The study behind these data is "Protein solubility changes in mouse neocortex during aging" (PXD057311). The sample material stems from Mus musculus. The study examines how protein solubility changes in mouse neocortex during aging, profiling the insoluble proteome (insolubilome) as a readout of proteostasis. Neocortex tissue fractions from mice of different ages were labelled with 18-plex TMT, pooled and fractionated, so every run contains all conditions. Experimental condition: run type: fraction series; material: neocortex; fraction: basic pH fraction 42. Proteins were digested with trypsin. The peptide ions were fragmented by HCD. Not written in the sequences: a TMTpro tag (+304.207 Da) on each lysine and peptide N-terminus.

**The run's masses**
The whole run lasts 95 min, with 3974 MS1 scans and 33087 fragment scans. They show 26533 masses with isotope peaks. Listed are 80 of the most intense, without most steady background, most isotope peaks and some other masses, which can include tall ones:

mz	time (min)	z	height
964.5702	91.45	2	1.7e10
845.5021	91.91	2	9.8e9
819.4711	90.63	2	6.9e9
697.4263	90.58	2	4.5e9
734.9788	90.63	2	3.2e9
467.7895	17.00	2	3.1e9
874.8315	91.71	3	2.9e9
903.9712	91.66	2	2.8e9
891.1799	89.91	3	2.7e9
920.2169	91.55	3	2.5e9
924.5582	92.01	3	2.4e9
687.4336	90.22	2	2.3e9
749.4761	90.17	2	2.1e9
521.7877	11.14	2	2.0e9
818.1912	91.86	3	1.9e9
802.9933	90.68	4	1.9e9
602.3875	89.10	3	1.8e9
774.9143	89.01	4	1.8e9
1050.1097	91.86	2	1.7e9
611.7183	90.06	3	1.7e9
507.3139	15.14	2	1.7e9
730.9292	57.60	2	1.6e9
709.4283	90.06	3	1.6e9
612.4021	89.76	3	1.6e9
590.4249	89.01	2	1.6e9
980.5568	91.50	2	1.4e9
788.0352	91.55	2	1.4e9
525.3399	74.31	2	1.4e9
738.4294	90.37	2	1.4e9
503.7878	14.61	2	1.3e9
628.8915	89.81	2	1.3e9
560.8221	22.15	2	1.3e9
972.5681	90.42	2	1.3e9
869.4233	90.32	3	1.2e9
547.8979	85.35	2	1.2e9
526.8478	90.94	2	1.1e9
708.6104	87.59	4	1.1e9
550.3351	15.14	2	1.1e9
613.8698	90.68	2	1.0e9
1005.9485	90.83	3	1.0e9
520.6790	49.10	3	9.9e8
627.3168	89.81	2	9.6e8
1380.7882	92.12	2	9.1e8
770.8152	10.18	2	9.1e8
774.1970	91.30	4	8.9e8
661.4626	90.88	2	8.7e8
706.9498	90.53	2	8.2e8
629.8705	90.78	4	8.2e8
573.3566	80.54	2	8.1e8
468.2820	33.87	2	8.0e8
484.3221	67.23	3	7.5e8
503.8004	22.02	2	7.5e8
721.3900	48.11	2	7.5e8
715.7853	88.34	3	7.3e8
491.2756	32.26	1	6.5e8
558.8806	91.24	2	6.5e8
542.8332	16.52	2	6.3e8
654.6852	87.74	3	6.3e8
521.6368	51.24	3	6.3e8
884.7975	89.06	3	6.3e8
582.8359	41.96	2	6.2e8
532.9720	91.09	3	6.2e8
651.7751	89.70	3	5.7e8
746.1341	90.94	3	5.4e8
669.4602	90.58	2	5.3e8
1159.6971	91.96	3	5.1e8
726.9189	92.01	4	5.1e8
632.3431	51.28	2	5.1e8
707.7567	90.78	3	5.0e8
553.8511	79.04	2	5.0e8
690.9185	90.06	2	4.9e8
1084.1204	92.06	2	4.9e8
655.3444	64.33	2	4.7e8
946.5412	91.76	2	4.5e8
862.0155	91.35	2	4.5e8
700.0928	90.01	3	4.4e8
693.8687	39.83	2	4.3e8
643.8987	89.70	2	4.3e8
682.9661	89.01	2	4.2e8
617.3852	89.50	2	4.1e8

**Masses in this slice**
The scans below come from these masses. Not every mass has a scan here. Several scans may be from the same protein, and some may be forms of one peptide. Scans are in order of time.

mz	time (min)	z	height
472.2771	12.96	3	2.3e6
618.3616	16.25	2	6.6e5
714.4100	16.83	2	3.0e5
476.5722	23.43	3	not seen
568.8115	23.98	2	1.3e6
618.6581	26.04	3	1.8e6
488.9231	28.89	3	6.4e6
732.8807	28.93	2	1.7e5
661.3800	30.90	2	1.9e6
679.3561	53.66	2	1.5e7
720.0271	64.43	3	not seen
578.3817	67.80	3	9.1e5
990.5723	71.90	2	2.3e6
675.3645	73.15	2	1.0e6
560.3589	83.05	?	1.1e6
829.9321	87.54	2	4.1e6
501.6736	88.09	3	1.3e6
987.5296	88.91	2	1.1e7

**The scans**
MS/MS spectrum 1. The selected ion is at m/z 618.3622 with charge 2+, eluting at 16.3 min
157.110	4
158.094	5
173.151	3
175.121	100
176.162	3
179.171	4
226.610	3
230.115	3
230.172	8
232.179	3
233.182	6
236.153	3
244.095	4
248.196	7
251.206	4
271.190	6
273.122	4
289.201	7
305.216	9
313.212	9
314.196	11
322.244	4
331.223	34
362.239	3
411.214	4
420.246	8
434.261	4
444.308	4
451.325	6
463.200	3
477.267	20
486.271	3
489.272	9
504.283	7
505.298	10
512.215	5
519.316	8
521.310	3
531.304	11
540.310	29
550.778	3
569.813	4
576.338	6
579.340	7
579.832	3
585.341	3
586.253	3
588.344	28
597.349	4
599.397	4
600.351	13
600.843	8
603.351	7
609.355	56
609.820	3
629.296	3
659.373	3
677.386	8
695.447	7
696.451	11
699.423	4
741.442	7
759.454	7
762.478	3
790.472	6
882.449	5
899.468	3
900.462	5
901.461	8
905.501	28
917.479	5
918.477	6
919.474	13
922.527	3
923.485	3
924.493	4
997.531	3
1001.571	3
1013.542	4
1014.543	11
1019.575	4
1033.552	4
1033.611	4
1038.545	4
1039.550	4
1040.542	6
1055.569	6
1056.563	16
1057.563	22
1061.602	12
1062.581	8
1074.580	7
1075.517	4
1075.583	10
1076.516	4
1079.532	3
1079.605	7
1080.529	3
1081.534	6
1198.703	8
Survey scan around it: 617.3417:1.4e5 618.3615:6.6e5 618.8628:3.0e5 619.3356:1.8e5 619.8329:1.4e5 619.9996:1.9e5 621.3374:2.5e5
Assigned peaks: 175.121 [y_1]; 331.223 [y_2]; 759.454 [y_6]; 362.239 [b_1]; 477.267 [b_2]; 576.338 [b_3]; 677.386 [b_4]; 790.472 [b_5]; 905.501 [b_6]; 1061.602 [b_7]; 531.304 [b_7²⁺]; 157.110 [y_1-H2O]; 158.094 [y_1-NH3]; 313.212 [y_2-H2O]; 314.196 [y_2-NH3]; 741.442 [y_6-H2O]; 659.373 [b_4-H2O]; 762.478 [a_5]; 1033.611 [a_7]; 609.355 [precursor-H2O²⁺]; 486.271 [internal TIDR]; 305.216 [whole tag]
Suggested sequence: GDVTIDRR
Reliability: 99%
Other candidates: nothing close

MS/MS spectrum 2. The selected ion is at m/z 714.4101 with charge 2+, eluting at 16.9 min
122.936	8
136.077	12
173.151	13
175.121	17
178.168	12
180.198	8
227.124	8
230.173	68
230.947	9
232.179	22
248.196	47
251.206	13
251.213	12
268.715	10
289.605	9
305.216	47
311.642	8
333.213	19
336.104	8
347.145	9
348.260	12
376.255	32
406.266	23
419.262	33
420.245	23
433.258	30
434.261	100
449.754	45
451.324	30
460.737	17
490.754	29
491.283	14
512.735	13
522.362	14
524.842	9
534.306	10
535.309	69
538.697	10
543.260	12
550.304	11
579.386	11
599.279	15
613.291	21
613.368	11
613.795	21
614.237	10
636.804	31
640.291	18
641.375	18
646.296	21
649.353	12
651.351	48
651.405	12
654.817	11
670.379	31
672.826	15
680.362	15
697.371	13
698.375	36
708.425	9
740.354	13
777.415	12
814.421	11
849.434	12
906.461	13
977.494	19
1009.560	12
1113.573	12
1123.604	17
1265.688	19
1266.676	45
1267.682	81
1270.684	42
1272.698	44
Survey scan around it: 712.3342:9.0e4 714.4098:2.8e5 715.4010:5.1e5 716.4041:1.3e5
Assigned peaks: 451.324 [y_1]; 522.362 [y_2]; 651.405 [y_3]; 1009.560 [y_6]; 419.262 [b_1]; 777.415 [b_4]; 906.461 [b_5]; 977.494 [b_6]; 305.216 [whole tag]
Suggested sequence: NTQEEAK
Reliability: 80%
Other candidates: nothing close

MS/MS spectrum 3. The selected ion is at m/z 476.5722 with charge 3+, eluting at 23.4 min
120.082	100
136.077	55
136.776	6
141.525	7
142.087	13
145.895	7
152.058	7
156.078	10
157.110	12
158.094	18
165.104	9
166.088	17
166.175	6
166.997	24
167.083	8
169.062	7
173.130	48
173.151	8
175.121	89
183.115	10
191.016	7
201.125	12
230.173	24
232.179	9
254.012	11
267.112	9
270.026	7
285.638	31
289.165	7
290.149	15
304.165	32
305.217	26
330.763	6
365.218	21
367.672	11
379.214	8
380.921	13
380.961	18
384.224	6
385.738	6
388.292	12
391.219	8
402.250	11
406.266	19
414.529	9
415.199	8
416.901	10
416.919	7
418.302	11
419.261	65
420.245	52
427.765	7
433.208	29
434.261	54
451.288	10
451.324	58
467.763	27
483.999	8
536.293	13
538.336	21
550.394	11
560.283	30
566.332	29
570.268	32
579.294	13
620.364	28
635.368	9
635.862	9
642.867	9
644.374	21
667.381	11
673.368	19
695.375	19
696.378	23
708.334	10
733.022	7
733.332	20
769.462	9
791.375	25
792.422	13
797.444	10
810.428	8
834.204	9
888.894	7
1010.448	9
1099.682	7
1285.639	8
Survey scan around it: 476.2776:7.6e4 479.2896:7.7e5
Assigned peaks: 175.121 [y_1]; 304.165 [y_2]; 433.208 [y_3]; 570.268 [y_4]; 285.638 [y_4²⁺]; 733.332 [y_5]; 419.261 [b_1]; 566.332 [b_2]; 695.375 [b_3]; 157.110 [y_1-H2O]; 158.094 [y_1-NH3]; 415.199 [y_3-H2O]; 538.336 [a_2]; 667.381 [a_3]; 120.082 [Imm-F]; 136.077 [Imm-Y]; 305.217 [whole tag]
Suggested sequence: NFEYHEER
Reliability: 99%
Other candidates: nothing close

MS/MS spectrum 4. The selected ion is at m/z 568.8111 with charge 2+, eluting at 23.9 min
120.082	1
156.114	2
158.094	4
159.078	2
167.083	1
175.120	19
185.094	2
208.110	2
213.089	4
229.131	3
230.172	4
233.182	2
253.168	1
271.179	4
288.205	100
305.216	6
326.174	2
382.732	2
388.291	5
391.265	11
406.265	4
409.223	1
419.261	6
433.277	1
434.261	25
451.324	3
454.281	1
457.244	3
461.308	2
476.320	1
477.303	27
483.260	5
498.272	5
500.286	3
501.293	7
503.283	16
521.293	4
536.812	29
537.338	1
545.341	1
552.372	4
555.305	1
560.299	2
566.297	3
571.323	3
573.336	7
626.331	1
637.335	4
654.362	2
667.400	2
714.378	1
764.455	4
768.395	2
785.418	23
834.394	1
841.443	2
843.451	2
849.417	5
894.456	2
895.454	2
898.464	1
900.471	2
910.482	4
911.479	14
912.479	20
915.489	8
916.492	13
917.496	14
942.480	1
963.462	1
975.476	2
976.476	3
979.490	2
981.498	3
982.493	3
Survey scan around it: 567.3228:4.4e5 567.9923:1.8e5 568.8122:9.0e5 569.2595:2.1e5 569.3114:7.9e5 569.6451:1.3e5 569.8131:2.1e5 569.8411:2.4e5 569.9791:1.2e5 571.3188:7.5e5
Assigned peaks: 175.120 [y_1]; 288.205 [y_2]; 500.286 [y_4]; 571.323 [y_5]; 419.261 [b_1]; 566.297 [b_2]; 637.335 [b_3]; 849.417 [b_5]; 158.094 [y_1-NH3]; 271.179 [y_2-NH3]; 483.260 [y_4-NH3]; 654.362 [y_6-CH4SO]; 573.336 [b_3-CH4SO]; 785.418 [b_5-CH4SO]; 391.265 [a_1]; 536.812 [precursor-CH4SO²⁺]; 560.299 [precursor-NH3²⁺]; 326.174 [internal PDL]; 305.216 [whole tag]
Suggested sequence: NM[+15.9949]APDLR
Reliability: 95%
Other candidates: nothing close

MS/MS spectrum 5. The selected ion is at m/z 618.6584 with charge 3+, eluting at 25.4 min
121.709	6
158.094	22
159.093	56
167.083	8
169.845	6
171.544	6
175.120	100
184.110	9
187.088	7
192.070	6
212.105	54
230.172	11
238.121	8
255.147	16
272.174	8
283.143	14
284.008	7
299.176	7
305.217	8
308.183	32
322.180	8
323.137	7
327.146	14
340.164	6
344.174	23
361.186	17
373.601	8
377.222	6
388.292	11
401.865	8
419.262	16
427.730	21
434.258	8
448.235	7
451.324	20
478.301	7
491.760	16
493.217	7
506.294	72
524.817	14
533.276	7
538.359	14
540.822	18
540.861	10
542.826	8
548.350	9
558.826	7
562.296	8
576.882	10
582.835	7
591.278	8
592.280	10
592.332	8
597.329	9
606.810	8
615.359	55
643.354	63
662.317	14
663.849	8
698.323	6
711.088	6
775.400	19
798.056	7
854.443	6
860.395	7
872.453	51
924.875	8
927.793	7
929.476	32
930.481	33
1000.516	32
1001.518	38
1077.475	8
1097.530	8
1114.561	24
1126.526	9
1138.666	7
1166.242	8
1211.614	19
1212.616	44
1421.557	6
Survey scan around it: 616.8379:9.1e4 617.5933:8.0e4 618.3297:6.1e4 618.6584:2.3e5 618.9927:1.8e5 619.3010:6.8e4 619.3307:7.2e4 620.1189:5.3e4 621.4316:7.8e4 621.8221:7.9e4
Assigned peaks: 175.120 [y_1]; 361.186 [y_3]; 591.278 [y_5]; 662.317 [y_6]; 775.400 [y_7]; 872.453 [y_8]; 929.476 [y_9]; 1000.516 [y_10]; 1114.561 [y_11]; 1211.614 [y_12]; 419.262 [b_2]; 506.294 [b_3]; 643.354 [b_4]; 322.180 [b_4²⁺]; 427.730 [b_6²⁺]; 491.760 [b_8²⁺]; 158.094 [y_1-NH3]; 1097.530 [y_11-NH3]; 478.301 [a_3]; 615.359 [a_4]; 184.110 [internal PN-CO]; 212.105 [internal PN]; 283.143 [internal PNA]; 340.164 [internal PNAG]; 305.217 [whole tag]; 930.481 [y_9+i]; 1001.518 [y_10+i]
Suggested sequence: GGSHPNAGPLATEADR
Reliability: 99%
Other candidates: nothing close

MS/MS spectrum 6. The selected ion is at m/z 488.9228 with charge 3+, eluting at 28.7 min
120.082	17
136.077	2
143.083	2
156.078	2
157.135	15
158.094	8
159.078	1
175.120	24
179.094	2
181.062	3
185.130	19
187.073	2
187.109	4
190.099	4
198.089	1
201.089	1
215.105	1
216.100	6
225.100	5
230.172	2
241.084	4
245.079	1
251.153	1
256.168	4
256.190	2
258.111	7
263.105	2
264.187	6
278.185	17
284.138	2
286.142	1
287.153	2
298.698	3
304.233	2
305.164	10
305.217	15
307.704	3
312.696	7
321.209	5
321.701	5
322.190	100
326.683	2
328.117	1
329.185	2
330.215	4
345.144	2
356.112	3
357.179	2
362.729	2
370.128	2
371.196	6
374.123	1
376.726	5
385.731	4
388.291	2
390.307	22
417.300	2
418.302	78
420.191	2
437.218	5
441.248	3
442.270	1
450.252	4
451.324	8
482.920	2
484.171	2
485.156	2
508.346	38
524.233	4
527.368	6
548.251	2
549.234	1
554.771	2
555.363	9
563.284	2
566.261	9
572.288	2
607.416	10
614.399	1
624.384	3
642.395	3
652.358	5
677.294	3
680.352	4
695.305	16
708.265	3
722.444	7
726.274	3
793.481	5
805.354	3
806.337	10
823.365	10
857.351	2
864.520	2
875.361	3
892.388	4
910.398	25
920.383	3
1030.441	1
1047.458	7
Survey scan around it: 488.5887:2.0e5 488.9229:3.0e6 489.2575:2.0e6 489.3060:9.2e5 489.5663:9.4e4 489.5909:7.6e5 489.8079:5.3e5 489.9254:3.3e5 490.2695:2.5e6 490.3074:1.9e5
Assigned peaks: 175.120 [y_1]; 322.190 [y_2]; 437.218 [y_3]; 566.261 [y_4]; 695.305 [y_5]; 823.365 [y_6]; 910.398 [y_7]; 1047.458 [y_8]; 524.233 [y_8²⁺]; 418.302 [b_1]; 555.363 [b_2]; 278.185 [b_2²⁺]; 642.395 [b_3]; 321.701 [b_3²⁺]; 385.731 [b_4²⁺]; 450.252 [b_5²⁺]; 572.288 [b_7²⁺]; 158.094 [y_1-NH3]; 305.164 [y_2-NH3]; 420.191 [y_3-NH3]; 548.251 [y_4-H2O]; 549.234 [y_4-NH3]; 677.294 [y_5-H2O]; 805.354 [y_6-H2O]; 806.337 [y_6-NH3]; 892.388 [y_7-H2O]; 1030.441 [y_8-NH3]; 624.384 [b_3-H2O]; 312.696 [b_3-H2O²⁺]; 376.726 [b_4-H2O²⁺]; 441.248 [b_5-H2O²⁺]; 563.284 [b_7-H2O²⁺]; 390.307 [a_1]; 527.368 [a_2]; 614.399 [a_3]; 482.920 [precursor-H2O³⁺]; 198.089 [internal SQ-H2O]; 216.100 [internal SQ]; 225.100 [internal HS]; 245.079 [internal ED]; 258.111 [internal QE]; 263.105 [internal DF]; 345.144 [internal SQE]; 356.112 [internal EED-H2O]; 374.123 [internal EED]; 120.082 [Imm-F]; 305.217 [whole tag]
Suggested sequence: LHSQEEDFR
Reliability: 99%
Other candidates: nothing close

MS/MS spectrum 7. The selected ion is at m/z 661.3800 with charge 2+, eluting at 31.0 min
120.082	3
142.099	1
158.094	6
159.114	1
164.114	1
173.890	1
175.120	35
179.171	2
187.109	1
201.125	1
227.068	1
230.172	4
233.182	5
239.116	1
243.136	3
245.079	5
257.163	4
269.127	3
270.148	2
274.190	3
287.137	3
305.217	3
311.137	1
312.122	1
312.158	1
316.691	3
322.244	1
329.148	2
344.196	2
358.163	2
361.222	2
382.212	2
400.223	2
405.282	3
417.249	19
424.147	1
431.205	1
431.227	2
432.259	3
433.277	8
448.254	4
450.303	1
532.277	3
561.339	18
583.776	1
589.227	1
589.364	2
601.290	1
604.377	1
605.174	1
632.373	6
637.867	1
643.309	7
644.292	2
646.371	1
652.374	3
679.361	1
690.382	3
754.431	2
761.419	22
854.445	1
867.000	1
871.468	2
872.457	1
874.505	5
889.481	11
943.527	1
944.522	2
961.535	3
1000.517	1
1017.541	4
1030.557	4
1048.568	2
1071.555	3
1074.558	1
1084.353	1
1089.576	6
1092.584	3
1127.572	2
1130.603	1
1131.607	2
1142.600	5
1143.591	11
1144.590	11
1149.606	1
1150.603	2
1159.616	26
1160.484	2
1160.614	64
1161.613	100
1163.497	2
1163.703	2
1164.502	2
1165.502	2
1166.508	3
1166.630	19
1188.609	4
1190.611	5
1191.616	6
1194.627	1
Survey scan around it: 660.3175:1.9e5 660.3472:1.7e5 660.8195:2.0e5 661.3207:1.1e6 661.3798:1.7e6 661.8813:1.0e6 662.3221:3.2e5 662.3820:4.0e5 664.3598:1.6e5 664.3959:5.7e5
Assigned peaks: 175.120 [y_1]; 274.190 [y_2]; 361.222 [y_3]; 448.254 [y_4]; 690.382 [y_6]; 889.481 [y_8]; 433.277 [b_1]; 561.339 [b_2]; 632.373 [b_3]; 761.419 [b_4]; 874.505 [b_5]; 961.535 [b_6]; 1048.568 [b_7]; 158.094 [y_1-NH3]; 257.163 [y_2-NH3]; 344.196 [y_3-NH3]; 431.227 [y_4-NH3]; 871.468 [y_8-H2O]; 872.457 [y_8-NH3]; 943.527 [b_6-H2O]; 1030.557 [b_7-H2O]; 1130.603 [b_8-NH3]; 405.282 [a_1]; 604.377 [a_3]; 652.374 [precursor-H2O²⁺]; 311.137 [internal QAE-H2O]; 329.148 [internal QAE]; 305.217 [whole tag]; 944.522 [b_6-H2O+i]; 1131.607 [b_8-NH3+i]
Suggested sequence: QQAELSSVR
Reliability: 99%
Other candidates: nothing close

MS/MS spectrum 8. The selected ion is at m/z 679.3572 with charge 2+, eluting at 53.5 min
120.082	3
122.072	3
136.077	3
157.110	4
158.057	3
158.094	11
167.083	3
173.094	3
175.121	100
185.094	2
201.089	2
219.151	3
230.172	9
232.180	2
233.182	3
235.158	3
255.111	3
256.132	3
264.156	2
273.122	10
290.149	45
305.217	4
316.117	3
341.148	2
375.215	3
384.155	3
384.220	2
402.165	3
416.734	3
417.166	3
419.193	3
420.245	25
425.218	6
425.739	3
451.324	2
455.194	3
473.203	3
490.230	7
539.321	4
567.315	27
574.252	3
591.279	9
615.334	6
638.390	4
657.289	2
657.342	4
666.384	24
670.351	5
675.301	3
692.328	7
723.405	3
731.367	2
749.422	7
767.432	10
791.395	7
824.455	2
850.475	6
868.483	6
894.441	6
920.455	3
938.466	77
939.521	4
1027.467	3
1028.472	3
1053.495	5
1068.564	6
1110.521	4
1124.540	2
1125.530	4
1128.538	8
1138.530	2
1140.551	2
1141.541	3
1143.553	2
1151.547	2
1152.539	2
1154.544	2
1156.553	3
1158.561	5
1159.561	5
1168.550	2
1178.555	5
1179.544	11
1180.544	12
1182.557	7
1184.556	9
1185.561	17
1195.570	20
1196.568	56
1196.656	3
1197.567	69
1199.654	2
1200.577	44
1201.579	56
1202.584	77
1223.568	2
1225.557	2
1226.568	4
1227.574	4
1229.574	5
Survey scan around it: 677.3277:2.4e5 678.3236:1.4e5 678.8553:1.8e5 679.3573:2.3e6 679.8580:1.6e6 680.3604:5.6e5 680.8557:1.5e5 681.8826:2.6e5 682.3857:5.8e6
Assigned peaks: 175.121 [y_1]; 290.149 [y_2]; 419.193 [y_3]; 490.230 [y_4]; 591.279 [y_5]; 692.328 [y_6]; 791.395 [y_7]; 938.466 [y_8]; 420.245 [b_1]; 567.315 [b_2]; 666.384 [b_3]; 767.432 [b_4]; 868.483 [b_5]; 939.521 [b_6]; 1068.564 [b_7]; 157.110 [y_1-H2O]; 158.094 [y_1-NH3]; 273.122 [y_2-NH3]; 402.165 [y_3-NH3]; 473.203 [y_4-NH3]; 574.252 [y_5-NH3]; 675.301 [y_6-NH3]; 920.455 [y_8-H2O]; 749.422 [b_4-H2O]; 850.475 [b_5-H2O]; 539.321 [a_2]; 638.390 [a_3]; 670.351 [precursor-H2O²⁺]; 173.094 [internal TA]; 201.089 [internal AE]; 316.117 [internal AED]; 417.166 [internal TAED]; 120.082 [Imm-F]; 305.217 [whole tag]
Suggested sequence: DFVTTAEDR
Reliability: 99%
Other candidates: nothing close

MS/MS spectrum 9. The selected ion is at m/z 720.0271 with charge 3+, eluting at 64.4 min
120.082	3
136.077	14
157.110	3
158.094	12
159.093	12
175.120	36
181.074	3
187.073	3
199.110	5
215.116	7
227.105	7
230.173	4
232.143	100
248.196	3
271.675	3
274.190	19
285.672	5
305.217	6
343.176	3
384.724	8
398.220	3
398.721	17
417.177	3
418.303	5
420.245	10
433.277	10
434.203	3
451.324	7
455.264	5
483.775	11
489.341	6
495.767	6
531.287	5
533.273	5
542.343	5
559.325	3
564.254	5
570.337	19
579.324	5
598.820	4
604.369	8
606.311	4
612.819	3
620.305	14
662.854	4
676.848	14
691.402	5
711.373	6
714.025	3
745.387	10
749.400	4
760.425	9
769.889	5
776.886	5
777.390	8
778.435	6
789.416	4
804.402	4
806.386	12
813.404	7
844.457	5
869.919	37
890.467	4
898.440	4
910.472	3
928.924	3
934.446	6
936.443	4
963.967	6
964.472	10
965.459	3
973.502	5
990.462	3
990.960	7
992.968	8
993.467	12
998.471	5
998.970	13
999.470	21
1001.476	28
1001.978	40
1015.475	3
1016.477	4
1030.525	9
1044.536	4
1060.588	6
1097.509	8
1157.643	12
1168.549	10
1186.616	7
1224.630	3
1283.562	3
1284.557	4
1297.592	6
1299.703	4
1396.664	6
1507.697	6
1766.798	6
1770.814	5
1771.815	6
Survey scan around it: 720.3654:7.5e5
Assigned peaks: 175.120 [y_1]; 232.143 [y_2]; 434.203 [y_4]; 533.273 [y_5]; 620.305 [y_6]; 806.386 [y_7]; 934.446 [y_8]; 1097.509 [y_9]; 1168.549 [y_10]; 1297.592 [y_11]; 1396.664 [y_12]; 776.886 [y_13²⁺]; 869.919 [y_15²⁺]; 420.245 [b_1]; 606.311 [b_3]; 495.767 [b_6²⁺]; 531.287 [b_7²⁺]; 1224.630 [b_8]; 612.819 [b_8²⁺]; 676.848 [b_9²⁺]; 769.889 [b_10²⁺]; 813.404 [b_11²⁺]; 963.967 [b_14²⁺]; 157.110 [y_1-H2O]; 158.094 [y_1-NH3]; 215.116 [y_2-NH3]; 417.177 [y_4-NH3]; 745.387 [b_4-NH3]; 844.457 [b_5-NH3]; 973.502 [b_6-NH3]; 1044.536 [b_7-NH3]; 804.402 [b_11-H2O²⁺]; 714.025 [precursor-H2O³⁺]; 187.073 [internal GE]; 343.176 [internal GER]; 136.077 [Imm-Y]; 159.093 [Imm-W]; 305.217 [whole tag]; 777.390 [y_13²⁺+i]; 964.472 [b_14²⁺+i]
Suggested sequence: DGERVEAYQWSVSDGR
Reliability: 99%
Other candidates: nothing close

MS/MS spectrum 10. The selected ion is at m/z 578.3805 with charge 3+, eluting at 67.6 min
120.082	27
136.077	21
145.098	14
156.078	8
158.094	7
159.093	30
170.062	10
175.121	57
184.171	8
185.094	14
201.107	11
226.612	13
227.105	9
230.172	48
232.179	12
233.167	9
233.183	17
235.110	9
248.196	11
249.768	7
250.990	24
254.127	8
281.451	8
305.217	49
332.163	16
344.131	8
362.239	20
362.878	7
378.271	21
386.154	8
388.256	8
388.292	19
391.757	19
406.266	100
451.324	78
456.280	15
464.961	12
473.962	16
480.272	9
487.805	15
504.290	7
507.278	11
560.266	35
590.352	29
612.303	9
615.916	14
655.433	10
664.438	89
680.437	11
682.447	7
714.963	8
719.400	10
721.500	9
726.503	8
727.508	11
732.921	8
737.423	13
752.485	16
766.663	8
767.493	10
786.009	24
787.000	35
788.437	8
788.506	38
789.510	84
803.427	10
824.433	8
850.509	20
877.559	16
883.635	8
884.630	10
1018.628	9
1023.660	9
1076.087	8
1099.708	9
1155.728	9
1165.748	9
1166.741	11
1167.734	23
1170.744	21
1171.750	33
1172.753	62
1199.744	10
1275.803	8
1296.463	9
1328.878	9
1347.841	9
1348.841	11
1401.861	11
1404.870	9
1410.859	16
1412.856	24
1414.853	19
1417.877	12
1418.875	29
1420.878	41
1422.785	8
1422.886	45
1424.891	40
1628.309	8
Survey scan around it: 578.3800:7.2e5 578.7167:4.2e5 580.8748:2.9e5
Assigned peaks: 451.324 [y_1]; 883.635 [y_2]; 615.916 [y_5²⁺]; 664.438 [y_6²⁺]; 406.266 [b_1]; 590.352 [b_3]; 737.423 [b_4]; 850.509 [b_5]; 655.433 [y_6-H2O²⁺]; 378.271 [a_1]; 332.163 [internal PSF]; 877.559 [internal PSFLK]; 120.082 [Imm-F]; 305.217 [whole tag]
Suggested sequence: TPSFLKK
Reliability: 99%
Other candidates: nothing close

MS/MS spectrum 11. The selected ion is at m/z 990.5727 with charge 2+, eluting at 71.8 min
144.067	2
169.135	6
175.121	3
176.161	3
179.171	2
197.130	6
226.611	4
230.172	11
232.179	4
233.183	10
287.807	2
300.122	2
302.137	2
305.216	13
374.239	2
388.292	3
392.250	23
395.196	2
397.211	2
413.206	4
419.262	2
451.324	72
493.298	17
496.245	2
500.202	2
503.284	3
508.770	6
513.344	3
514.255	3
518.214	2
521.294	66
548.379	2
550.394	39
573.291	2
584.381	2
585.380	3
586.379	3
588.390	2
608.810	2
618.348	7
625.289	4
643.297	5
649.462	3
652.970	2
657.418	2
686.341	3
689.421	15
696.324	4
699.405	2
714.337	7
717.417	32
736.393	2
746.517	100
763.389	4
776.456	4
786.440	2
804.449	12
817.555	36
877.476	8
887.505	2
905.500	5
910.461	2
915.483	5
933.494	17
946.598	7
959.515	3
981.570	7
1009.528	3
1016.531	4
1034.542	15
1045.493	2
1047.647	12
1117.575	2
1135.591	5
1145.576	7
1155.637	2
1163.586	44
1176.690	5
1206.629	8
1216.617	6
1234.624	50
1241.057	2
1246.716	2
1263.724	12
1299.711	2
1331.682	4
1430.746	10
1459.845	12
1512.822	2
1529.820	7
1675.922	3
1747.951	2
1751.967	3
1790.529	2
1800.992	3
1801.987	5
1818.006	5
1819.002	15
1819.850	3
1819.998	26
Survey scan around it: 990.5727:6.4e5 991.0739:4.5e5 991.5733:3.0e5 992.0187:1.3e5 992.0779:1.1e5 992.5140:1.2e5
Assigned peaks: 451.324 [y_1]; 550.394 [y_2]; 649.462 [y_3]; 746.517 [y_4]; 817.555 [y_5]; 946.598 [y_6]; 1047.647 [y_7]; 1176.690 [y_8]; 1263.724 [y_9]; 1459.845 [y_11]; 392.250 [b_1]; 521.294 [b_2]; 618.348 [b_3]; 717.417 [b_4]; 804.449 [b_5]; 933.494 [b_6]; 1034.542 [b_7]; 1163.586 [b_8]; 1234.624 [b_9]; 1331.682 [b_10]; 1430.746 [b_11]; 1529.820 [b_12]; 503.284 [b_2-H2O]; 699.405 [b_4-H2O]; 786.440 [b_5-H2O]; 915.483 [b_6-H2O]; 1016.531 [b_7-H2O]; 1145.576 [b_8-H2O]; 1216.617 [b_9-H2O]; 493.298 [a_2]; 689.421 [a_4]; 776.456 [a_5]; 905.500 [a_6]; 1135.591 [a_8]; 1206.629 [a_9]; 981.570 [precursor-H2O²⁺]; 169.135 [internal PV-CO]; 197.130 [internal PV]; 302.137 [internal TEA]; 397.211 [internal EAPV]; 413.206 [internal EPVS]; 514.255 [internal PVSET]; 643.297 [internal PVSETE]; 305.216 [whole tag]
Suggested sequence: SEPVSETEAPVVK
Reliability: 99%
Other candidates: nothing close

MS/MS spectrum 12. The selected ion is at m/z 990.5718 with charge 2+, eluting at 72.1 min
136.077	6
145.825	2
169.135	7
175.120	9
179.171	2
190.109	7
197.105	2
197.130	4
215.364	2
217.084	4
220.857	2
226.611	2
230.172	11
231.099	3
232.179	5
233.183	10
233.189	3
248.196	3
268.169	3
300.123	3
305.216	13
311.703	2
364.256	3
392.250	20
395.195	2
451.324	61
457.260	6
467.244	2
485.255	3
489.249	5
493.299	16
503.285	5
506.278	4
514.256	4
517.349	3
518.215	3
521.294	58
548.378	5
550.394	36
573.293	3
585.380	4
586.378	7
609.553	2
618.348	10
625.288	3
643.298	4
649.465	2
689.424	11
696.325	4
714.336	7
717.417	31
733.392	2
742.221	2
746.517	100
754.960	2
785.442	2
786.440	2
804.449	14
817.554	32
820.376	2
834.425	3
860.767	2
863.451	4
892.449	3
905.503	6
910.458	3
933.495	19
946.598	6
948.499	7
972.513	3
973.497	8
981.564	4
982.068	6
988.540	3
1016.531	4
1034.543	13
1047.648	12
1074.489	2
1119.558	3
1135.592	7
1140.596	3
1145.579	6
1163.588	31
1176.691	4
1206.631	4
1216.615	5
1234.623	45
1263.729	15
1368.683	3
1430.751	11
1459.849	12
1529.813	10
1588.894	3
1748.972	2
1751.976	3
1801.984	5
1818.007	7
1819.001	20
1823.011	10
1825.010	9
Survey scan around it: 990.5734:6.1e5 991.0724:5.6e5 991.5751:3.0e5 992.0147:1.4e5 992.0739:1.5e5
The same precursor as scan 11 and at about the same time. The peaks in common include that scan's y_3, y_4, y_5, y_6, y_7, y_8, y_9 and y_11.
Assigned peaks: 451.324 [y_1]; 550.394 [y_2]; 649.465 [y_3]; 746.517 [y_4]; 817.554 [y_5]; 946.598 [y_6]; 1047.648 [y_7]; 1176.691 [y_8]; 1263.729 [y_9]; 1459.849 [y_11]; 1588.894 [y_12]; 392.250 [b_1]; 521.294 [b_2]; 618.348 [b_3]; 717.417 [b_4]; 804.449 [b_5]; 933.495 [b_6]; 1034.543 [b_7]; 1163.588 [b_8]; 1234.623 [b_9]; 1430.751 [b_11]; 1529.813 [b_12]; 503.285 [b_2-H2O]; 786.440 [b_5-H2O]; 1016.531 [b_7-H2O]; 1145.579 [b_8-H2O]; 1216.615 [b_9-H2O]; 364.256 [a_1]; 493.299 [a_2]; 689.424 [a_4]; 905.503 [a_6]; 1135.592 [a_8]; 1206.631 [a_9]; 981.564 [precursor-H2O²⁺]; 169.135 [internal PV-CO]; 197.130 [internal PV]; 217.084 [internal SE]; 231.099 [internal ET]; 268.169 [internal APV]; 514.256 [internal PVSET]; 643.298 [internal PVSETE]; 305.216 [whole tag]; 982.068 [precursor-H2O²⁺+i]
Suggested sequence: SEPVSETEAPVVK
Reliability: 99%
Other candidates: nothing close

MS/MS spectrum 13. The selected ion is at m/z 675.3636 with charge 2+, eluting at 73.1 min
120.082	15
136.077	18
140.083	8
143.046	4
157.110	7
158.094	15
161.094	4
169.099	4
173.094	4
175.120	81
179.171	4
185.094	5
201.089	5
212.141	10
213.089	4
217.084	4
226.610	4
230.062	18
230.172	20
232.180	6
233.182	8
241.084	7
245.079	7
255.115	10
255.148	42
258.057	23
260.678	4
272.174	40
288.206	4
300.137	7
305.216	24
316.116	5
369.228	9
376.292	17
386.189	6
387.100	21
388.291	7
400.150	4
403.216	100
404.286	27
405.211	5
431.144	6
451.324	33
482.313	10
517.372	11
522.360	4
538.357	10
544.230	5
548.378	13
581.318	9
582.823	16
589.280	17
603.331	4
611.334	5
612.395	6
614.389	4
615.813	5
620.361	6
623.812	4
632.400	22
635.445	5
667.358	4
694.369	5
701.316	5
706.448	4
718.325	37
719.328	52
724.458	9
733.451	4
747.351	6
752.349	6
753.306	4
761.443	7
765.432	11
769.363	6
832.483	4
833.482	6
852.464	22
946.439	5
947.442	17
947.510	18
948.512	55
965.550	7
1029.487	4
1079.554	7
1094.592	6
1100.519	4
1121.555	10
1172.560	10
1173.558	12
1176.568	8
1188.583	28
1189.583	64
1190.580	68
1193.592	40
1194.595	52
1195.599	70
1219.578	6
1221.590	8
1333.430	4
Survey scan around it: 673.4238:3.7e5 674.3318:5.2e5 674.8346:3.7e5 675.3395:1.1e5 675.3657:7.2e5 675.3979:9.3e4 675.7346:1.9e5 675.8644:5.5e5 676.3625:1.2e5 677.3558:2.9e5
Assigned peaks: 175.120 [y_1]; 272.174 [y_2]; 403.216 [y_3]; 589.280 [y_5]; 718.325 [y_6]; 946.439 [y_8]; 404.286 [b_1]; 517.372 [b_2]; 632.400 [b_3]; 761.443 [b_4]; 832.483 [b_5]; 947.510 [b_6]; 157.110 [y_1-H2O]; 158.094 [y_1-NH3]; 255.148 [y_2-NH3]; 386.189 [y_3-NH3]; 614.389 [b_3-H2O]; 376.292 [a_1]; 733.451 [a_4]; 316.116 [internal DEA]; 431.144 [internal DEAD]; 305.216 [whole tag]
Suggested sequence: VLDEADMPR
Reliability: 99%
Other candidates: nothing close

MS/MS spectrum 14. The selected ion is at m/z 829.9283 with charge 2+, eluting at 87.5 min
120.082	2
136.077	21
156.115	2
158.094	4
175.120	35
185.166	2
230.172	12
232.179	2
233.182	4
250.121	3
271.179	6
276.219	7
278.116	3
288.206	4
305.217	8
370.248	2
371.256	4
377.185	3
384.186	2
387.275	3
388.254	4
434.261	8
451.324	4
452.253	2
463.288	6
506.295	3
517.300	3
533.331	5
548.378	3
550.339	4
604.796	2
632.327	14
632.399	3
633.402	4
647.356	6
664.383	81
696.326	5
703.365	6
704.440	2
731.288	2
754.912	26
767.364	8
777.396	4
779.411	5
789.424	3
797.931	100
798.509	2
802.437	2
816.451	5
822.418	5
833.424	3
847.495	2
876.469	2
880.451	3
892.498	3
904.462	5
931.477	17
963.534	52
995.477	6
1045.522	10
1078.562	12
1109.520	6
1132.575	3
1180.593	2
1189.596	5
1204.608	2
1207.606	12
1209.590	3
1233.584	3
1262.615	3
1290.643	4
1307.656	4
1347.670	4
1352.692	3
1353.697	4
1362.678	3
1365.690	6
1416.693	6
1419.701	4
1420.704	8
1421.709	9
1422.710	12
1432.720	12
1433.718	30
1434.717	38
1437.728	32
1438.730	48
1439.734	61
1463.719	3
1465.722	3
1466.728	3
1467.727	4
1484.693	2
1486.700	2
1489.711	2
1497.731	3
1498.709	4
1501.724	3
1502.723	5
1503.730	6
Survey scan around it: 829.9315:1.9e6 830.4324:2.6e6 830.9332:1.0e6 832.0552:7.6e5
Assigned peaks: 175.120 [y_1]; 288.206 [y_2]; 387.275 [y_3]; 550.339 [y_4]; 664.383 [y_5]; 779.411 [y_6]; 892.498 [y_7]; 963.534 [y_8]; 1078.562 [y_9]; 1207.606 [y_10]; 452.253 [b_1]; 696.326 [b_3]; 767.364 [b_4]; 880.451 [b_5]; 995.477 [b_6]; 1109.520 [b_7]; 158.094 [y_1-NH3]; 271.179 [y_2-NH3]; 370.248 [y_3-NH3]; 647.356 [y_5-NH3]; 1189.596 [y_10-H2O]; 517.300 [b_2-CH4SO]; 632.327 [b_3-CH4SO]; 703.365 [b_4-CH4SO]; 816.451 [b_5-CH4SO]; 931.477 [b_6-CH4SO]; 1045.522 [b_7-CH4SO]; 1307.656 [b_9-CH4SO]; 1466.728 [b_10-H2O]; 797.931 [precursor-CH4SO²⁺]; 377.185 [internal NYV]; 136.077 [Imm-Y]; 305.217 [whole tag]; 1467.727 [b_10-H2O+i]
Suggested sequence: M[+15.9949]EDALDNYVIR
Reliability: 99%
Other candidates: nothing close

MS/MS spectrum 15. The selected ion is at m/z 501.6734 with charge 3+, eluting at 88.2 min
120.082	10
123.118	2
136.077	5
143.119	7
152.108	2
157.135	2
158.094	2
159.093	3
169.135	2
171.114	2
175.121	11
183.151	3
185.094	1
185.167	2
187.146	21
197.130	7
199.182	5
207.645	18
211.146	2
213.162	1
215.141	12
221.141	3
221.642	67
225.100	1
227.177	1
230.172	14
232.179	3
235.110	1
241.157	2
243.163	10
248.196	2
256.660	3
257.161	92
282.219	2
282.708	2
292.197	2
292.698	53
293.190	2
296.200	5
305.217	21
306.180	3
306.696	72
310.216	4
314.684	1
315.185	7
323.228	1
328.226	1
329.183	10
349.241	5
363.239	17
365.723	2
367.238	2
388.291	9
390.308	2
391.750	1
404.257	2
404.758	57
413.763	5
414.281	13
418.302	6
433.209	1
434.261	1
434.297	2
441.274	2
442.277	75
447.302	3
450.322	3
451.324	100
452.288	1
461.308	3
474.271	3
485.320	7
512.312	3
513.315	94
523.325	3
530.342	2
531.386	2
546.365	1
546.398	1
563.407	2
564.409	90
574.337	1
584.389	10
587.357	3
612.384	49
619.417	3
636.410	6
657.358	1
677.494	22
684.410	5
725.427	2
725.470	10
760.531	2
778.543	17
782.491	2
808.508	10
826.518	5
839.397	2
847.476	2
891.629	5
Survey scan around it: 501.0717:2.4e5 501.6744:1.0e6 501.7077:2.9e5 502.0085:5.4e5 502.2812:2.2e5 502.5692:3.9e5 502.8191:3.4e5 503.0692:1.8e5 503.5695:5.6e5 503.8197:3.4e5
Assigned peaks: 451.324 [y_1]; 564.409 [y_2]; 282.708 [y_2²⁺]; 677.494 [y_3]; 778.543 [y_4]; 891.629 [y_5]; 442.277 [b_1]; 221.642 [b_1²⁺]; 513.315 [b_2]; 257.161 [b_2²⁺]; 612.384 [b_3]; 306.696 [b_3²⁺]; 725.470 [b_4]; 363.239 [b_4²⁺]; 826.518 [b_5]; 413.763 [b_5²⁺]; 434.297 [y_1-NH3]; 546.398 [y_2-H2O]; 760.531 [y_4-H2O]; 808.508 [b_5-H2O]; 404.758 [b_5-H2O²⁺]; 414.281 [a_1]; 485.320 [a_2]; 584.389 [a_3]; 143.119 [internal AV-CO]; 171.114 [internal AV]; 185.167 [internal VL-CO]; 187.146 [internal LT-CO]; 197.130 [internal LT-H2O]; 199.182 [internal LL-CO]; 213.162 [internal VL]; 215.141 [internal LT]; 227.177 [internal LL]; 310.216 [internal LTL-H2O]; 328.226 [internal LTL]; 305.217 [whole tag]
Suggested sequence: HAVLTLLK
Reliability: 99%
Other candidates: nothing close

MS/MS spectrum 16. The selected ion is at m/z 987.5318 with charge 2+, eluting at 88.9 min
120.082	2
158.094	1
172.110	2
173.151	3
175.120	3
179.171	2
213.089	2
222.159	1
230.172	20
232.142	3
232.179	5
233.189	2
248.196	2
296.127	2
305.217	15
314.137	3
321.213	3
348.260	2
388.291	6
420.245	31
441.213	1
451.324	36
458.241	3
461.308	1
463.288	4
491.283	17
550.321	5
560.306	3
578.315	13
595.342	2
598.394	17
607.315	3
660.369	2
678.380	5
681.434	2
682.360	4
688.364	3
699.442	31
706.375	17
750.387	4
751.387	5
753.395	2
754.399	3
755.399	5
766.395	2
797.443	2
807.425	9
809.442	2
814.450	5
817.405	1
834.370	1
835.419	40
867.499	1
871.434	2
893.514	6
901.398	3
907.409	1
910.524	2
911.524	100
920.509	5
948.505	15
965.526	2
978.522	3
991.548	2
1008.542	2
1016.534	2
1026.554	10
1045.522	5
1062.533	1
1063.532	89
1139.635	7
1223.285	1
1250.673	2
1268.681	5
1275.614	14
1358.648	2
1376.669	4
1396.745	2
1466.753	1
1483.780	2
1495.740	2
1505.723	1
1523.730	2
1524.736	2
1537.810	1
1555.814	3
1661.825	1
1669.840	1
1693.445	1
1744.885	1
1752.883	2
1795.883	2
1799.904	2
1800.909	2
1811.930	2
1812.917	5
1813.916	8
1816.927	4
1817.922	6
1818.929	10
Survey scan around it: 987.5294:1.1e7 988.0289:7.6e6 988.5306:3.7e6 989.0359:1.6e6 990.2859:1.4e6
Assigned peaks: 451.324 [y_1]; 598.394 [y_2]; 699.442 [y_3]; 911.524 [y_5]; 1026.554 [y_6]; 1139.635 [y_7]; 1268.681 [y_8]; 1396.745 [y_9]; 1483.780 [y_10]; 420.245 [b_1]; 491.283 [b_2]; 578.315 [b_3]; 706.375 [b_4]; 835.419 [b_5]; 948.505 [b_6]; 1063.532 [b_7]; 1275.614 [b_9]; 1376.669 [b_10]; 1523.730 [b_11]; 681.434 [y_3-H2O]; 797.443 [y_4-NH3]; 893.514 [y_5-H2O]; 1008.542 [y_6-H2O]; 1250.673 [y_8-H2O]; 1466.753 [y_10-NH3]; 560.306 [b_3-H2O]; 688.364 [b_4-H2O]; 817.405 [b_5-H2O]; 1045.522 [b_7-H2O]; 1358.648 [b_10-H2O]; 1505.723 [b_11-H2O]; 463.288 [a_2]; 550.321 [a_3]; 678.380 [a_4]; 807.425 [a_5]; 920.509 [a_6]; 1495.740 [a_11]; 978.522 [precursor-H2O²⁺]; 213.089 [internal DP]; 296.127 [internal PDT-H2O]; 314.137 [internal PDT]; 120.082 [Imm-F]; 305.217 [whole tag]; 1524.736 [b_11+i]
Suggested sequence: DASQELDPDTFK
Reliability: 99%
Other candidates: nothing close

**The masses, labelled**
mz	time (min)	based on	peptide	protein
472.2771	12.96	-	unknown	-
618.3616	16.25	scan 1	GDVTIDRR	Plekha5
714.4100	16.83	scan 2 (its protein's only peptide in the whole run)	NTQEEAK (uncertain)	Predicted gene 7694 (J3QNH8), if the peptide is right (rests on one peptide)
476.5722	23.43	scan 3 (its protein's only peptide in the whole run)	NFEYHEER	Bclaf3 (rests on one peptide)
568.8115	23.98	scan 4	NM[+15.9949]APDLR	Add1
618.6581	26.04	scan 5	GGSHPNAGPLATEADR	Plekha5
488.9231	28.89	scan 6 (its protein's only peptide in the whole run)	LHSQEEDFR	Gripap1 (rests on one peptide)
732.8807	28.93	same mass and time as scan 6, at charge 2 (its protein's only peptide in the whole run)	LHSQEEDFR	Gripap1 (rests on one peptide)
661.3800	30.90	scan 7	QQAELSSVR	Plekha5
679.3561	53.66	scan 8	DFVTTAEDR	Plaa
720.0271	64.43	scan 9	DGERVEAYQWSVSDGR	Plaa
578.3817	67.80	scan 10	TPSFLKK	Add1 (or a close relative)
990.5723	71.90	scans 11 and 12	SEPVSETEAPVVK	Plekha5
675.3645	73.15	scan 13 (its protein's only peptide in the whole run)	VLDEADMPR	Pcdha5 (rests on one peptide)
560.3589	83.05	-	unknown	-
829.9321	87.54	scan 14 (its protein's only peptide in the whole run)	M[+15.9949]EDALDNYVIR	Pcca (rests on one peptide)
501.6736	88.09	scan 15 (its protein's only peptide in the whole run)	HAVLTLLK	Tsc2 (rests on one peptide)
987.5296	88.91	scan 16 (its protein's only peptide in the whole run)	DASQELDPDTFK	Ica1l (rests on one peptide)

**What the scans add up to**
- Scans 1, 5, 7, 11 and 12: 4 peptides of Pleckstrin homology domain containing, family A member 5 (Plekha5, E9Q6H8). These scans cover residues 395-410, 579-586, 635-643 and 994-1006 of its 1269 residues.
- Scans 4 and 10: 2 peptides of Alpha-adducin (Add1, Q9QYC0). These scans cover residues 40-46 and 722-728 of its 735 residues. 1 of the peptides could also come from a close relative.
- Scans 8 and 9: 2 peptides of Phospholipase A-2-activating protein (Plaa, P27612). These scans cover residues 245-253 and 358-373 of its 794 residues.